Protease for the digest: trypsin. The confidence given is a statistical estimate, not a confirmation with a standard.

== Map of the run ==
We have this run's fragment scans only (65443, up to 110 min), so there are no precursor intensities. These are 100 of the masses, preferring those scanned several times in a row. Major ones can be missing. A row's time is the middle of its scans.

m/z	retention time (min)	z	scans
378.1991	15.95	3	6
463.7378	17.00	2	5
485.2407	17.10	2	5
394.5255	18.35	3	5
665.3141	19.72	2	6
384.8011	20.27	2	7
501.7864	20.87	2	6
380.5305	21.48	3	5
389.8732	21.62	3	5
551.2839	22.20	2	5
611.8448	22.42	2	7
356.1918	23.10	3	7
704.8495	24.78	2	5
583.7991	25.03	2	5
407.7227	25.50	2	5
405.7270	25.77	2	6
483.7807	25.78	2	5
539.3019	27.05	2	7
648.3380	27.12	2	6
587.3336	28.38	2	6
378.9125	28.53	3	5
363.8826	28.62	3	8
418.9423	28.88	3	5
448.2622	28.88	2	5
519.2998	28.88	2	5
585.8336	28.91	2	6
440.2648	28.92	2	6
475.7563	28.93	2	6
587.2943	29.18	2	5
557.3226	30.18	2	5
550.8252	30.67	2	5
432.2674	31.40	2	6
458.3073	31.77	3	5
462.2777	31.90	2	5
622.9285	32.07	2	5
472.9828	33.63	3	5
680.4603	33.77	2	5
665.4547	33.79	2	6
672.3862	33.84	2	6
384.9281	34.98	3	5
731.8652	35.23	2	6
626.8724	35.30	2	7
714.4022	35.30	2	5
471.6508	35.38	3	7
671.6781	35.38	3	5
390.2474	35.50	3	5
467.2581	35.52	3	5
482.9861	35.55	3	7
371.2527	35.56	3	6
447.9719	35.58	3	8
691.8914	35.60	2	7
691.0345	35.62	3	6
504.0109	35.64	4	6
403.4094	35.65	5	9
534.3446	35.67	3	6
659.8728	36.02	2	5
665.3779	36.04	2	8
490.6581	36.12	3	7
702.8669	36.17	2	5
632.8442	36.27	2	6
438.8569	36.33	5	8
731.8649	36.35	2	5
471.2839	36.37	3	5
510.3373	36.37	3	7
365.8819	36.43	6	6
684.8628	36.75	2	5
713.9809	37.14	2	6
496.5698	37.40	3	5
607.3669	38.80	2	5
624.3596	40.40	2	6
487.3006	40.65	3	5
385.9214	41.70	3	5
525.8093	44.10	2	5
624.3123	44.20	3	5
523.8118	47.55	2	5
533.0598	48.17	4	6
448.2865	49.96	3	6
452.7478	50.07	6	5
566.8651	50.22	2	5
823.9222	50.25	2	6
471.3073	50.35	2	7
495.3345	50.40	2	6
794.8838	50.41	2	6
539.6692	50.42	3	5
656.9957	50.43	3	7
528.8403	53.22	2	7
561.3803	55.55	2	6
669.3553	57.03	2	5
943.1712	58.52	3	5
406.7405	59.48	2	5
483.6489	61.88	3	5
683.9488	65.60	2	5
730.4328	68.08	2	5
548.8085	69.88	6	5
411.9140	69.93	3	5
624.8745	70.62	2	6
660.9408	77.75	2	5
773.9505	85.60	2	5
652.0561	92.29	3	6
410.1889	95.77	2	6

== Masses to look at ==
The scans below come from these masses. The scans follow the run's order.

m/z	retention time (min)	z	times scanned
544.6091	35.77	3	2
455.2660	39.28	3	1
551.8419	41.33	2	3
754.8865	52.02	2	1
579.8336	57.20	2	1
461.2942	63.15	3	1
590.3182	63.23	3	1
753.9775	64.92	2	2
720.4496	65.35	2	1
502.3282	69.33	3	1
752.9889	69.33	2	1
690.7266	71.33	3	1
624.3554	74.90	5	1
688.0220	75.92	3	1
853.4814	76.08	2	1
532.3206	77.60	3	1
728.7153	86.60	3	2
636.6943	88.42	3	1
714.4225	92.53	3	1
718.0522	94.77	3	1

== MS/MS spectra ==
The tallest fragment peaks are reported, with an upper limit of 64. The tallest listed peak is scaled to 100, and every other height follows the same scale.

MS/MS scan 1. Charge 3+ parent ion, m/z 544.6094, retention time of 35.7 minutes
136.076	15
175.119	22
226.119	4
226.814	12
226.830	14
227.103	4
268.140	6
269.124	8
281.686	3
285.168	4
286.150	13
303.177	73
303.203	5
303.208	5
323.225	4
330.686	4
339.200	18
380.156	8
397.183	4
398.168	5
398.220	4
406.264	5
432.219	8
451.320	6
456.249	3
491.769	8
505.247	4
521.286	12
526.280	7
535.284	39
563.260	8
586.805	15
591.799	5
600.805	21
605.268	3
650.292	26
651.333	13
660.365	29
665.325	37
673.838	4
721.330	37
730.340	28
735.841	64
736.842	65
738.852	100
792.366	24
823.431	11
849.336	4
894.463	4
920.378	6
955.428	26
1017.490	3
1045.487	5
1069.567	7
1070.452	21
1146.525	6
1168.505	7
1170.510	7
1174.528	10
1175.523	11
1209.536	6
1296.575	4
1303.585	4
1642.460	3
Annotated peaks: 175.119 is y1 +R, 303.177 is y2 +Q, 432.219 is y3 +E, 563.260 is y4 +M, 650.292 is y5 +S, 721.330 is y6 +A, 792.366 is y7 +A, 955.428 is y8 +Y, 1070.452 is y9 +D, 406.264 is b1 +(tmtpro)-T, 281.686 is b2²⁺ +R, 339.200 is b3²⁺ +D, 456.249 is b5²⁺ +YA, 491.769 is b6²⁺ +A, 1069.567 is b7 +S, 535.284 is b7²⁺, 600.805 is b8²⁺ +M, 665.325 is b9²⁺ +E, 285.168 is y2-H2O, 286.150 is y2-NH3, 1209.536 is y10-NH3, 605.268 is y10-NH3²⁺, 660.365 is b3-NH3, 330.686 is b3-NH3²⁺, 823.431 is b4-NH3, 894.463 is b5-NH3, 526.280 is b7-H2O²⁺, 591.799 is b8-H2O²⁺, 136.076 is Imm-Y
Peptide call: (tmtpro)-TRDYAASMEQR, secure

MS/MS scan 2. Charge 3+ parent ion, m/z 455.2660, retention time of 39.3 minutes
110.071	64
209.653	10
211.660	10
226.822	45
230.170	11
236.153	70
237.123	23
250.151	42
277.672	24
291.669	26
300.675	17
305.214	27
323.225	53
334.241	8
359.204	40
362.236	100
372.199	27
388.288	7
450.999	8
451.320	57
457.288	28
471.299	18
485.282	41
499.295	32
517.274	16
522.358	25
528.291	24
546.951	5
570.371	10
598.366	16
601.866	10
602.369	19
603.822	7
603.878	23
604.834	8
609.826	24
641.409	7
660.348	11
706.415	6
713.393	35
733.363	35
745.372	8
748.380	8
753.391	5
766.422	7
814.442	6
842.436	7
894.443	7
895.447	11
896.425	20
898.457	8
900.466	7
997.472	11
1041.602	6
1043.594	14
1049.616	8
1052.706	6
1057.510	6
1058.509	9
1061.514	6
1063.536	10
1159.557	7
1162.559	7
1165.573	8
Annotated peaks: 451.320 is y1 +K(tmtpro), 522.358 is y2 +A, 766.422 is y4 +DE, 372.199 is b3 +RSQ, 485.282 is b4 +I, 598.366 is b5 +L, 713.393 is b6 +D, 842.436 is b7 +E, 457.288 is a4, 570.371 is a5, 814.442 is a7, 305.214 is cleaved tag
Peptide call: RSQILDEAK(tmtpro), secure

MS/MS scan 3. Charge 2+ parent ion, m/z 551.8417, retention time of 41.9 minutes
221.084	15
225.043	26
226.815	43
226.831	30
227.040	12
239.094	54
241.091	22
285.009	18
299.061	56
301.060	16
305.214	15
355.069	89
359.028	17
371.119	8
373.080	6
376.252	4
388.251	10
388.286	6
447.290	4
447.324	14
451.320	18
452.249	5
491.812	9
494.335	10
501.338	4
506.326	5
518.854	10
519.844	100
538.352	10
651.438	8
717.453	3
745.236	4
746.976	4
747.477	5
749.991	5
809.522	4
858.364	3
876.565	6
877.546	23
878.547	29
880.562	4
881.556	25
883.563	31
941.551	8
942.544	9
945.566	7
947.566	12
Annotated peaks: none made
Peptide call: no confident match

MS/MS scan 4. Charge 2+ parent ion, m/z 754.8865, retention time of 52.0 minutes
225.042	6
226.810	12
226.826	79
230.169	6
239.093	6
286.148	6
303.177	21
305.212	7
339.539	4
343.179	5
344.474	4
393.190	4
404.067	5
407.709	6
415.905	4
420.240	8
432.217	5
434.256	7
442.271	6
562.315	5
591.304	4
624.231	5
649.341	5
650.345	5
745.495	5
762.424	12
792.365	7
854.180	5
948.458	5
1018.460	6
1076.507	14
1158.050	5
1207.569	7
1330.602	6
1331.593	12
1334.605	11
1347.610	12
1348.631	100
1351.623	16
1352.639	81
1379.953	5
Annotated peaks: 303.177 is y2 +QR, 432.217 is y3 +E, 434.256 is b1 +(tmtpro)-E, 562.315 is b2 +Q, 649.341 is b3 +S, 762.424 is b4 +L, 286.148 is y2-NH3, 305.212 is cleaved tag
Peptide call: (tmtpro)-EQSLWEEQR, probable

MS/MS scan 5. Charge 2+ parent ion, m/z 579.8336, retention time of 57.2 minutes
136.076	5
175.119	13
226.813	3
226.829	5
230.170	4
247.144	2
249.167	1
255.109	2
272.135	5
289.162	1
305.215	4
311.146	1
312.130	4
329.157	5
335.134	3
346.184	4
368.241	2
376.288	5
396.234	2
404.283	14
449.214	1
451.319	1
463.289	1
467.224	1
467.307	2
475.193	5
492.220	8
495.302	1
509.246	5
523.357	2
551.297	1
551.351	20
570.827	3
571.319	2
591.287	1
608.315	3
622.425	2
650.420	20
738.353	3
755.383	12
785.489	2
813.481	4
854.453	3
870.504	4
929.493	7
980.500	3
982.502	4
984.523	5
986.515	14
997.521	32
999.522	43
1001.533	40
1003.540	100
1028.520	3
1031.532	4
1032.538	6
Annotated peaks: 175.119 is y1 +R, 289.162 is y2 +N, 346.184 is y3 +G, 509.246 is y4 +Y, 608.315 is y5 +V, 755.383 is y6 +F, 404.283 is b1 +(tmtpro)-V, 551.351 is b2 +F, 650.420 is b3 +V, 813.481 is b4 +Y, 870.504 is b5 +G, 272.135 is y2-NH3, 329.157 is y3-NH3, 492.220 is y4-NH3, 591.287 is y5-NH3, 738.353 is y6-NH3, 376.288 is a1, 523.357 is a2, 622.425 is a3, 785.489 is a4, 570.827 is precursor-H2O²⁺, 571.319 is precursor-NH3²⁺, 335.134 is internal-YGN, 136.076 is Imm-Y, 305.215 is cleaved tag
Peptide call: (tmtpro)-VFVYGNR, secure

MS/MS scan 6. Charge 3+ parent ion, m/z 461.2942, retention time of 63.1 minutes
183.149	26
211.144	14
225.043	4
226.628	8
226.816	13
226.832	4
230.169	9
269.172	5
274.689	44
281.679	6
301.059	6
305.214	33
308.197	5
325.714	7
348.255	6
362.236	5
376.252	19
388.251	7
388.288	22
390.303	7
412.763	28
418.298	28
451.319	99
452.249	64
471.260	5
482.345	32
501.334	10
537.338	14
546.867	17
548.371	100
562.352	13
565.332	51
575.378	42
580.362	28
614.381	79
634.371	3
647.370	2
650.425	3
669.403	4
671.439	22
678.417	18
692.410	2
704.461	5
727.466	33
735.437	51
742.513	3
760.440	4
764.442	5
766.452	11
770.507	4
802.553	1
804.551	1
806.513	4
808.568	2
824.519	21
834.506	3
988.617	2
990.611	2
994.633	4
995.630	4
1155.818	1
Annotated peaks: 451.319 is y1 +K(tmtpro), 548.371 is y2 +P, 274.689 is y2²⁺, 704.461 is y4 +GV, 452.249 is b1 +(tmtpro)-M(ox), 565.332 is b2 +I, 678.417 is b3 +I, 735.437 is b4 +G, 834.506 is b5 +V, 501.334 is b2-CH4SO, 671.439 is b4-CH4SO, 770.507 is b5-CH4SO, 537.338 is a2, 650.425 is a3, 806.513 is a5, 305.214 is cleaved tag
Peptide call: (tmtpro)-M(ox)IIGVPK(tmtpro), secure

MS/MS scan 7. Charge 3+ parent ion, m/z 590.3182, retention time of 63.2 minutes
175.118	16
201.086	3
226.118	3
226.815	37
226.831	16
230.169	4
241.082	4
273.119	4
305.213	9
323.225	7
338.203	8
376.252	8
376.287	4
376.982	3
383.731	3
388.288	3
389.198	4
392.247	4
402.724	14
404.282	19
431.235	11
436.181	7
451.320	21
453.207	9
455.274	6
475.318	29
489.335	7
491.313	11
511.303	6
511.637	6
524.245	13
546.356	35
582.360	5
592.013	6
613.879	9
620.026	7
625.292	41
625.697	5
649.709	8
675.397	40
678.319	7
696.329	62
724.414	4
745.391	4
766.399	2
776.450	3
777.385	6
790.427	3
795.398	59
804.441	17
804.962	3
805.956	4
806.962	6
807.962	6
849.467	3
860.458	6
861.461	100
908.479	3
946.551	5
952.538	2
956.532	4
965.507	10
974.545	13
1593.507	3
Annotated peaks: 175.118 is y1 +R, 453.207 is y3 +YD, 524.245 is y4 +A, 625.292 is y5 +T, 696.329 is y6 +A, 795.398 is y7 +V, 908.479 is y8 +I, 965.507 is y9 +G, 404.282 is b1 +(tmtpro)-V, 475.318 is b2 +A, 546.356 is b3 +A, 675.397 is b4 +E, 804.441 is b5 +E, 861.461 is b6 +G, 974.545 is b7 +I, 273.119 is y2-NH3, 436.181 is y3-NH3, 678.319 is y6-H2O, 777.385 is y7-H2O, 389.198 is y7-H2O²⁺, 956.532 is b7-H2O, 376.287 is a1, 776.450 is a5, 946.551 is a7, 201.086 is internal-AE, 305.213 is cleaved tag
Peptide call: (tmtpro)-VAAEEGIVATAYDR, secure

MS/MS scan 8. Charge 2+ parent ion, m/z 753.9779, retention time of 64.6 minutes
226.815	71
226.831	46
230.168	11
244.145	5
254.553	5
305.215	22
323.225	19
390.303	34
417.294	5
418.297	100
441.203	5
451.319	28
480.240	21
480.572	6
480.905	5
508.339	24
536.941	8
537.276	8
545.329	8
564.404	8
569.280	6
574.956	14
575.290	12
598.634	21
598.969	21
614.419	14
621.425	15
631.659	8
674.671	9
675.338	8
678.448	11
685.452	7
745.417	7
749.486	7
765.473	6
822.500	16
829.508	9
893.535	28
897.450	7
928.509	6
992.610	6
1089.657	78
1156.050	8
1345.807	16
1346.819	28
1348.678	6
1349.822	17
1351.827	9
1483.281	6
Annotated peaks: 451.319 is y1 +K(tmtpro), 564.404 is y2 +L, 621.425 is y3 +G, 678.448 is y4 +G, 765.473 is y5 +S, 822.500 is y6 +G, 893.535 is y7 +A, 992.610 is y8 +V, 1089.657 is y9 +P, 545.329 is y9²⁺, 418.297 is b1 +(tmtpro)-L, 614.419 is b3 +PV, 685.452 is b4 +A, 829.508 is b6 +GS, 390.303 is a1, 305.215 is cleaved tag
Peptide call: (tmtpro)-LPVAGSGGLK(tmtpro), secure

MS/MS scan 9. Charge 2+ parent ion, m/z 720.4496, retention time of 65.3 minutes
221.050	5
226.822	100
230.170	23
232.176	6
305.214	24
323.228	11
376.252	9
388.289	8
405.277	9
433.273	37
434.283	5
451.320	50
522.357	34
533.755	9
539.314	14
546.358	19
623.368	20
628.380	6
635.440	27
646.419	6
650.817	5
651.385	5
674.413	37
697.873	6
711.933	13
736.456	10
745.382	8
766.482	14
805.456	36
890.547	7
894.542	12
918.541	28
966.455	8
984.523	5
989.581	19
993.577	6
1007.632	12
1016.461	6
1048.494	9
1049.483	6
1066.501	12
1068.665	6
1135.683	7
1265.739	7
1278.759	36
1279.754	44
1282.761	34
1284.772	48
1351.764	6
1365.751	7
Annotated peaks: 451.320 is y1 +K(tmtpro), 522.357 is y2 +A, 635.440 is y3 +L, 766.482 is y4 +M, 894.542 is y5 +Q, 1007.632 is y6 +L, 433.273 is b1 +(tmtpro)-Q, 546.358 is b2 +L, 674.413 is b3 +Q, 805.456 is b4 +M, 918.541 is b5 +L, 989.581 is b6 +A, 405.277 is a1, 646.419 is a3, 890.547 is a5, 711.933 is precursor-NH3²⁺, 305.214 is cleaved tag
Peptide call: (tmtpro)-QLQMLAK(tmtpro), secure

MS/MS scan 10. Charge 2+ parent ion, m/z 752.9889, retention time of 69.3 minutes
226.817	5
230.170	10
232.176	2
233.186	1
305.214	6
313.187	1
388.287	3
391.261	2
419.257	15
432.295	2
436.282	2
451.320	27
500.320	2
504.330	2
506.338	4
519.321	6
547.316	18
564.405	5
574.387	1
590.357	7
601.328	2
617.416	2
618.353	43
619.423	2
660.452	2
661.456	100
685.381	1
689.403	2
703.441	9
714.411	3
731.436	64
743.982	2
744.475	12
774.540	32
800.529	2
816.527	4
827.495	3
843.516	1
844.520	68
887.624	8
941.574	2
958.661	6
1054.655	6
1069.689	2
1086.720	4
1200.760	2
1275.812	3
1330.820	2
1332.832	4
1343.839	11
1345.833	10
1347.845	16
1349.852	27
Annotated peaks: 451.320 is y1 +K(tmtpro), 564.405 is y2 +L, 661.456 is y3 +P, 774.540 is y4 +L, 887.624 is y5 +I, 958.661 is y6 +A, 1086.720 is y7 +Q, 419.257 is b1 +(tmtpro)-N, 547.316 is b2 +Q, 618.353 is b3 +A, 731.436 is b4 +I, 844.520 is b5 +L, 941.574 is b6 +P, 1054.655 is b7 +L, 1069.689 is y7-NH3, 601.328 is b3-NH3, 714.411 is b4-NH3, 827.495 is b5-NH3, 391.261 is a1, 519.321 is a2, 590.357 is a3, 703.441 is a4, 816.527 is a5, 743.982 is precursor-H2O²⁺, 744.475 is precursor-NH3²⁺, 313.187 is internal-QAI, 305.214 is cleaved tag
Peptide call: (tmtpro)-NQAILPLK(tmtpro), secure

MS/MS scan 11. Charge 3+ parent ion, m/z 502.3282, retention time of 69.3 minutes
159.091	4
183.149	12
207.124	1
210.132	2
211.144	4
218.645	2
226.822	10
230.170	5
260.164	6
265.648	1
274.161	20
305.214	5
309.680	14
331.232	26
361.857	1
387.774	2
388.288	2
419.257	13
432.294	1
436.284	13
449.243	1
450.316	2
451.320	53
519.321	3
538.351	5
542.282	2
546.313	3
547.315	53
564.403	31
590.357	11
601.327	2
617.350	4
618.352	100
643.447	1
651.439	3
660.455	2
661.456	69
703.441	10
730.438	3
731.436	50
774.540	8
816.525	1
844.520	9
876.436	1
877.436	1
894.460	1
Same neutral mass as scan 10, at another charge and at about the same time. The peaks in common include scan 10's b2, b3, b4, b5, y1, y2, y3 and y4.
Annotated peaks: 451.320 is y1 +K(tmtpro), 564.403 is y2 +L, 661.456 is y3 +P, 331.232 is y3²⁺, 774.540 is y4 +L, 387.774 is y4²⁺, 419.257 is b1 +(tmtpro)-N, 547.315 is b2 +Q, 618.352 is b3 +A, 731.436 is b4 +I, 844.520 is b5 +L, 643.447 is y3-H2O, 601.327 is b3-NH3, 519.321 is a2, 590.357 is a3, 703.441 is a4, 816.525 is a5, 183.149 is internal-LP-CO, 211.144 is internal-LP, 305.214 is cleaved tag
Peptide call: (tmtpro)-NQAILPLK(tmtpro), secure

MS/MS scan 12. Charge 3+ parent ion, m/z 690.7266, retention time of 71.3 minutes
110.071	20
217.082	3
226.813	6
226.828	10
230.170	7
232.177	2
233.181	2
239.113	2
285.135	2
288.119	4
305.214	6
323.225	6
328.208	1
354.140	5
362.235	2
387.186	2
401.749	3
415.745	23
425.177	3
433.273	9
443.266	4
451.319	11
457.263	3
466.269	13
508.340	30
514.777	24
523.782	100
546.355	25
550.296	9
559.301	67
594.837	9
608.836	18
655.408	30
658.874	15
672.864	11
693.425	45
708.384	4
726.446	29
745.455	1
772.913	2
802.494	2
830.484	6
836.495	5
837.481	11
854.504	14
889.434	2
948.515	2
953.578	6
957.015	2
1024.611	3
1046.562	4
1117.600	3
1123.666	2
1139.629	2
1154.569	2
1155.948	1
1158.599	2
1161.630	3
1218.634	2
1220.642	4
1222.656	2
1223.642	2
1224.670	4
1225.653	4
Annotated peaks: 451.319 is y1 +K(tmtpro), 508.340 is y2 +G, 655.408 is y3 +F, 328.208 is y3²⁺, 726.446 is y4 +A, 854.504 is y5 +Q, 953.578 is y6 +V, 1024.611 is y7 +A, 1139.629 is y8 +D, 362.235 is b1 +(tmtpro)-G, 433.273 is b2 +A, 546.355 is b3 +L, 693.425 is b4 +F, 830.484 is b5 +H, 415.745 is b5²⁺, 466.269 is b6²⁺ +T, 1046.562 is b7 +D, 523.782 is b7²⁺, 1117.600 is b8 +A, 559.301 is b8²⁺, 608.836 is b9²⁺ +V, 672.864 is b10²⁺ +Q, 708.384 is b11²⁺ +A, 837.481 is y5-NH3, 457.263 is b6-H2O²⁺, 514.777 is b7-H2O²⁺, 550.296 is b8-H2O²⁺, 772.913 is b12-H2O²⁺, 802.494 is a5, 217.082 is internal-TD, 239.113 is internal-HT, 285.135 is internal-FH, 288.119 is internal-TDA, 354.140 is internal-HTD, 387.186 is internal-TDAV, 425.177 is internal-HTDA, 110.071 is Imm-H, 305.214 is cleaved tag
Peptide call: (tmtpro)-GALFHTDAVQAFGK(tmtpro), secure

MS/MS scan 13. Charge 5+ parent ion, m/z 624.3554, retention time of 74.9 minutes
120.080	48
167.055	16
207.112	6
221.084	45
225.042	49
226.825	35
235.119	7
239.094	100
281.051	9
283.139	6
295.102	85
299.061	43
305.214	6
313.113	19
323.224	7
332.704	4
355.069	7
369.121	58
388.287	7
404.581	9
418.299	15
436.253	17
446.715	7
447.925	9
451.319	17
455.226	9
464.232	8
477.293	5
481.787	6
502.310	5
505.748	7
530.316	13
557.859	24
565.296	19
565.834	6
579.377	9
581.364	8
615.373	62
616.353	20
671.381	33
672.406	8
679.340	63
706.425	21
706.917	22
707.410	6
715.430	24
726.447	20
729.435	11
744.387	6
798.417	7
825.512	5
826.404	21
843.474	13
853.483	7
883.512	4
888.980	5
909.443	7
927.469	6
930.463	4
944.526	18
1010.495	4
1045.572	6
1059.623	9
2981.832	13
Annotated peaks: 451.319 is y1 +K(tmtpro), 579.377 is y2 +Q, 726.447 is y3 +F, 825.512 is y4 +V, 481.787 is y5²⁺ +H, 1059.623 is y6 +P, 530.316 is y6²⁺, 565.834 is y7²⁺ +A, 671.381 is y9²⁺ +PN, 447.925 is y9³⁺, 418.299 is b1 +(tmtpro)-I, 581.364 is b2 +Y, 557.859 is b4²⁺ +TK(tmtpro), 615.373 is b5²⁺ +D, 715.430 is b7²⁺ +IS, 853.483 is b9²⁺ +FE, 706.425 is b7-H2O²⁺, 706.917 is b7-NH3²⁺, 283.139 is internal-APN, 120.080 is Imm-F, 305.214 is cleaved tag
Peptide call: (tmtpro)-IYTK(tmtpro)DISFEAPNAPHVFQK(tmtpro), secure

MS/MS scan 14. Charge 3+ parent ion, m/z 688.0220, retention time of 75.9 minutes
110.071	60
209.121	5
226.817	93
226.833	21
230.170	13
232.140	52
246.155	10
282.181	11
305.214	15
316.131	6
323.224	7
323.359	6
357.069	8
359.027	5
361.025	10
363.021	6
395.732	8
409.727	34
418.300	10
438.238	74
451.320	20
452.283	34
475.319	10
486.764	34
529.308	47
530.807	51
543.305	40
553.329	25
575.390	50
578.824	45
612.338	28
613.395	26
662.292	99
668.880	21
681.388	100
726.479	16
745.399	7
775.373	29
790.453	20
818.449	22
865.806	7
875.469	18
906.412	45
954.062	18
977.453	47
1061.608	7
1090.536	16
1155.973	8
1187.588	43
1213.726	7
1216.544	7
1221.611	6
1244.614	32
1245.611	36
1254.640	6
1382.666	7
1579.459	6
Annotated peaks: 232.140 is y2 +GR, 662.292 is y6, 775.373 is y7 +L, 906.412 is y8 +M, 977.453 is y9 +A, 1090.536 is y10 +L, 1187.588 is y11 +P, 1244.614 is y12 +G, 452.283 is b1 +(tmtpro)-F, 553.329 is b2 +T, 681.388 is b3 +Q, 818.449 is b4 +H, 409.727 is b4²⁺, 875.469 is b5 +G, 438.238 is b5²⁺, 486.764 is b6²⁺ +P, 543.305 is b7²⁺ +L, 578.824 is b8²⁺ +A, 790.453 is a4, 282.181 is internal-PLA, 316.131 is internal-PMS, 110.071 is Imm-H, 305.214 is cleaved tag, 1245.611 is y12+i
Peptide call: (tmtpro)-FTQHGPLAMLPMSDGR, secure

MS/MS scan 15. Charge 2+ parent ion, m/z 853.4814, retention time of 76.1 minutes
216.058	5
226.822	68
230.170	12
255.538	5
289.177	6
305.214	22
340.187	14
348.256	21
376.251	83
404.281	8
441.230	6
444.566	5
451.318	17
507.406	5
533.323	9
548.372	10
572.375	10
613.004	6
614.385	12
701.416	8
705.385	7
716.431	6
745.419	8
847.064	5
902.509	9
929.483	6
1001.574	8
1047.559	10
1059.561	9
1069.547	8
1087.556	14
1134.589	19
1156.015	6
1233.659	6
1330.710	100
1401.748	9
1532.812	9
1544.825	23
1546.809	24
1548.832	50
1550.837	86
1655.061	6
Annotated peaks: 705.385 is y6, 1047.559 is y9 +GWV, 1134.589 is y10 +S, 1233.659 is y11 +V, 1330.710 is y12 +P, 376.251 is b1 +(tmtpro)-A, 572.375 is b3 +PV, 716.431 is b5 +SG, 902.509 is b6 +W, 1001.574 is b7 +V, 348.256 is a1, 305.214 is cleaved tag
Peptide call: (tmtpro)-APVSGWVTNLTTR, secure

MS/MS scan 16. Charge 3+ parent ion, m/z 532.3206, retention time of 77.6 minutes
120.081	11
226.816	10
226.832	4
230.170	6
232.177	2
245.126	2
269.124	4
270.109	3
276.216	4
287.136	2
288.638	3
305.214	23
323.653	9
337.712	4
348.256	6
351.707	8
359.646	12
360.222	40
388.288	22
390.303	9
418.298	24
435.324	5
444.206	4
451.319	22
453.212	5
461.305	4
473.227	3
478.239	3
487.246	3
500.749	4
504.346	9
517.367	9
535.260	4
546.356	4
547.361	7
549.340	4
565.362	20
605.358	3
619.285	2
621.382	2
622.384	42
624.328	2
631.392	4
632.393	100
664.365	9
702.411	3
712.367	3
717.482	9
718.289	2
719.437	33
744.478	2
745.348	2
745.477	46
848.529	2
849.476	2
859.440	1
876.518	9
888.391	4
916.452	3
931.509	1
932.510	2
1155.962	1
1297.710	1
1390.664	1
Annotated peaks: 451.319 is y1 +K(tmtpro), 565.362 is y2 +N, 622.384 is y3 +G, 719.437 is y4 +P, 360.222 is y4²⁺, 418.298 is b1 +(tmtpro)-L, 517.367 is b2 +V, 632.393 is b3 +D, 745.477 is b4 +L, 876.518 is b5 +M, 605.358 is y3-NH3, 702.411 is y4-NH3, 351.707 is y4-NH3²⁺, 390.303 is a1, 717.482 is a4, 269.124 is internal-PGN, 305.214 is cleaved tag
Peptide call: (tmtpro)-LVDLMPGNK(tmtpro), secure

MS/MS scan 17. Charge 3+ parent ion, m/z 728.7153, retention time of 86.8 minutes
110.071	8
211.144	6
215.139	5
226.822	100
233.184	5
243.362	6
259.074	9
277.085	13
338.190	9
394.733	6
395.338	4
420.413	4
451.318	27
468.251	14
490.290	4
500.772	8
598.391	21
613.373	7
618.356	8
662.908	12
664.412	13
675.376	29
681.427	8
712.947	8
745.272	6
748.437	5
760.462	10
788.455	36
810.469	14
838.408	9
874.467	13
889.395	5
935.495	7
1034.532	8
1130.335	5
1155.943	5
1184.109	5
Annotated peaks: 451.318 is y1 +K(tmtpro), 598.391 is y2 +F, 874.467 is y4 +EM(ox), 490.290 is b2 +(tmtpro)-AN, 618.356 is b3 +Q, 675.376 is b4 +G, 788.455 is b5 +I, 935.495 is b6 +M(ox), 681.427 is y3-CH4SO, 810.469 is y4-CH4SO, 760.462 is a5
Peptide call: (tmtpro)-ANQGIM(ox)EFVEM(ox)FK(tmtpro), secure

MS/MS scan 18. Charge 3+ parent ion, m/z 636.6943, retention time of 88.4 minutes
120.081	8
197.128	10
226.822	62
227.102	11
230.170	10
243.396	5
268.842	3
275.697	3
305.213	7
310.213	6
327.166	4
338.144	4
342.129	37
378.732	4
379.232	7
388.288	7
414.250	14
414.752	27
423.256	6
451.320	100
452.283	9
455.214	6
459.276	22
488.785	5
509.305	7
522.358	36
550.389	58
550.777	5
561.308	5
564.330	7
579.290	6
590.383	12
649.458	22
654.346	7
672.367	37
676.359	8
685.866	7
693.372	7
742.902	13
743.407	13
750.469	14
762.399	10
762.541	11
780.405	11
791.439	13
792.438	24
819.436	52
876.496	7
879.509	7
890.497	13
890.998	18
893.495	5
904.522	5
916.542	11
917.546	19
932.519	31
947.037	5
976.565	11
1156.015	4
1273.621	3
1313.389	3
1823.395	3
Annotated peaks: 451.320 is y1 +K(tmtpro), 522.358 is y2 +A, 750.469 is y4 +DL, 879.509 is y5 +Q(deam), 976.565 is y6 +P, 488.785 is y6²⁺, 452.283 is b1 +(tmtpro)-F, 509.305 is b2 +G, 672.367 is b3 +Y, 819.436 is b4 +F, 932.519 is b5 +L, 791.439 is a4, 904.522 is a5, 342.129 is internal-PQ(deam)D, 455.214 is internal-LPQ(deam)D, 120.081 is Imm-F, 305.213 is cleaved tag
Peptide call: (tmtpro)-FGYFLPQ(deam)DLAK(tmtpro), secure

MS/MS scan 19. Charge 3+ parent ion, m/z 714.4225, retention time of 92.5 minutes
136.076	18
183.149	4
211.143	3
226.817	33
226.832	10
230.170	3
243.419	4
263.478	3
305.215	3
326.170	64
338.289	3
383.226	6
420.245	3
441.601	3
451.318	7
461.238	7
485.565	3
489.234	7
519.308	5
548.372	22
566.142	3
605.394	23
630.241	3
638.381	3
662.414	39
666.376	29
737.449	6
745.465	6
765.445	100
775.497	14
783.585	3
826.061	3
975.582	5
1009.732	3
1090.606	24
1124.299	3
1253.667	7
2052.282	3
Annotated peaks: 451.318 is y1 +K(tmtpro), 548.372 is y2 +P, 605.394 is y3 +G, 662.414 is y4 +G, 775.497 is y5 +I, 420.245 is b1 +(tmtpro)-D, 519.308 is b2 +V, 666.376 is b3 +F, 765.445 is b4 +V, 975.582 is b6 +PI, 1090.606 is b7 +D, 1253.667 is b8 +Y, 638.381 is a3, 737.449 is a4, 183.149 is internal-PI-CO, 211.143 is internal-PI, 326.170 is internal-PID, 489.234 is internal-PIDY, 136.076 is Imm-Y, 305.215 is cleaved tag
Peptide call: (tmtpro)-DVFVPIDYIIGGPK(tmtpro), secure

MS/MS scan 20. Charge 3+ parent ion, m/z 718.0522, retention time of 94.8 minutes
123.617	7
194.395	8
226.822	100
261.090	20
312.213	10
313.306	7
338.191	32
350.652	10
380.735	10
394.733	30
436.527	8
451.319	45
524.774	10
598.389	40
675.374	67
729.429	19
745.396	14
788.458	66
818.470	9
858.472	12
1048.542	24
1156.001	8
Relative to scan 17, the neutral mass is about 31.99 Da lighter. The peaks in common include scan 17's b4, b5, y1 and y2.
Annotated peaks: 451.319 is y1 +K(tmtpro), 598.389 is y2 +F, 729.429 is y3 +M, 858.472 is y4 +E, 675.374 is b4, 788.458 is b5 +I, 1048.542 is b7 +ME, 261.090 is internal-ME
Peptide call: (tmtpro)-ANQGIMEFVEMFK(tmtpro), secure

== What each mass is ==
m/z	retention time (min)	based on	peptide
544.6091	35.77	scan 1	(tmtpro)-TRDYAASMEQR
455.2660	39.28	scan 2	RSQILDEAK(tmtpro)
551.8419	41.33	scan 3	unknown
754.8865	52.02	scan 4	(tmtpro)-EQSLWEEQR
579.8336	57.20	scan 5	(tmtpro)-VFVYGNR
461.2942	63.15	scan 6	(tmtpro)-M(ox)IIGVPK(tmtpro)
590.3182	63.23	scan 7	(tmtpro)-VAAEEGIVATAYDR
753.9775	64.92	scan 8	(tmtpro)-LPVAGSGGLK(tmtpro)
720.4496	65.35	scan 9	(tmtpro)-QLQMLAK(tmtpro)
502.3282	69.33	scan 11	(tmtpro)-NQAILPLK(tmtpro)
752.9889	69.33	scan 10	(tmtpro)-NQAILPLK(tmtpro)
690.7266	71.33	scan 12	(tmtpro)-GALFHTDAVQAFGK(tmtpro)
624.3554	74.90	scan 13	(tmtpro)-IYTK(tmtpro)DISFEAPNAPHVFQK(tmtpro)
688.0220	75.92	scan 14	(tmtpro)-FTQHGPLAMLPMSDGR
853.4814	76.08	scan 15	(tmtpro)-APVSGWVTNLTTR
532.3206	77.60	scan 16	(tmtpro)-LVDLMPGNK(tmtpro)
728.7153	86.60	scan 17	(tmtpro)-ANQGIM(ox)EFVEM(ox)FK(tmtpro)
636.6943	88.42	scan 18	(tmtpro)-FGYFLPQ(deam)DLAK(tmtpro)
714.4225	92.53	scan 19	(tmtpro)-DVFVPIDYIIGGPK(tmtpro)
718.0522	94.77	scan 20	(tmtpro)-ANQGIMEFVEMFK(tmtpro)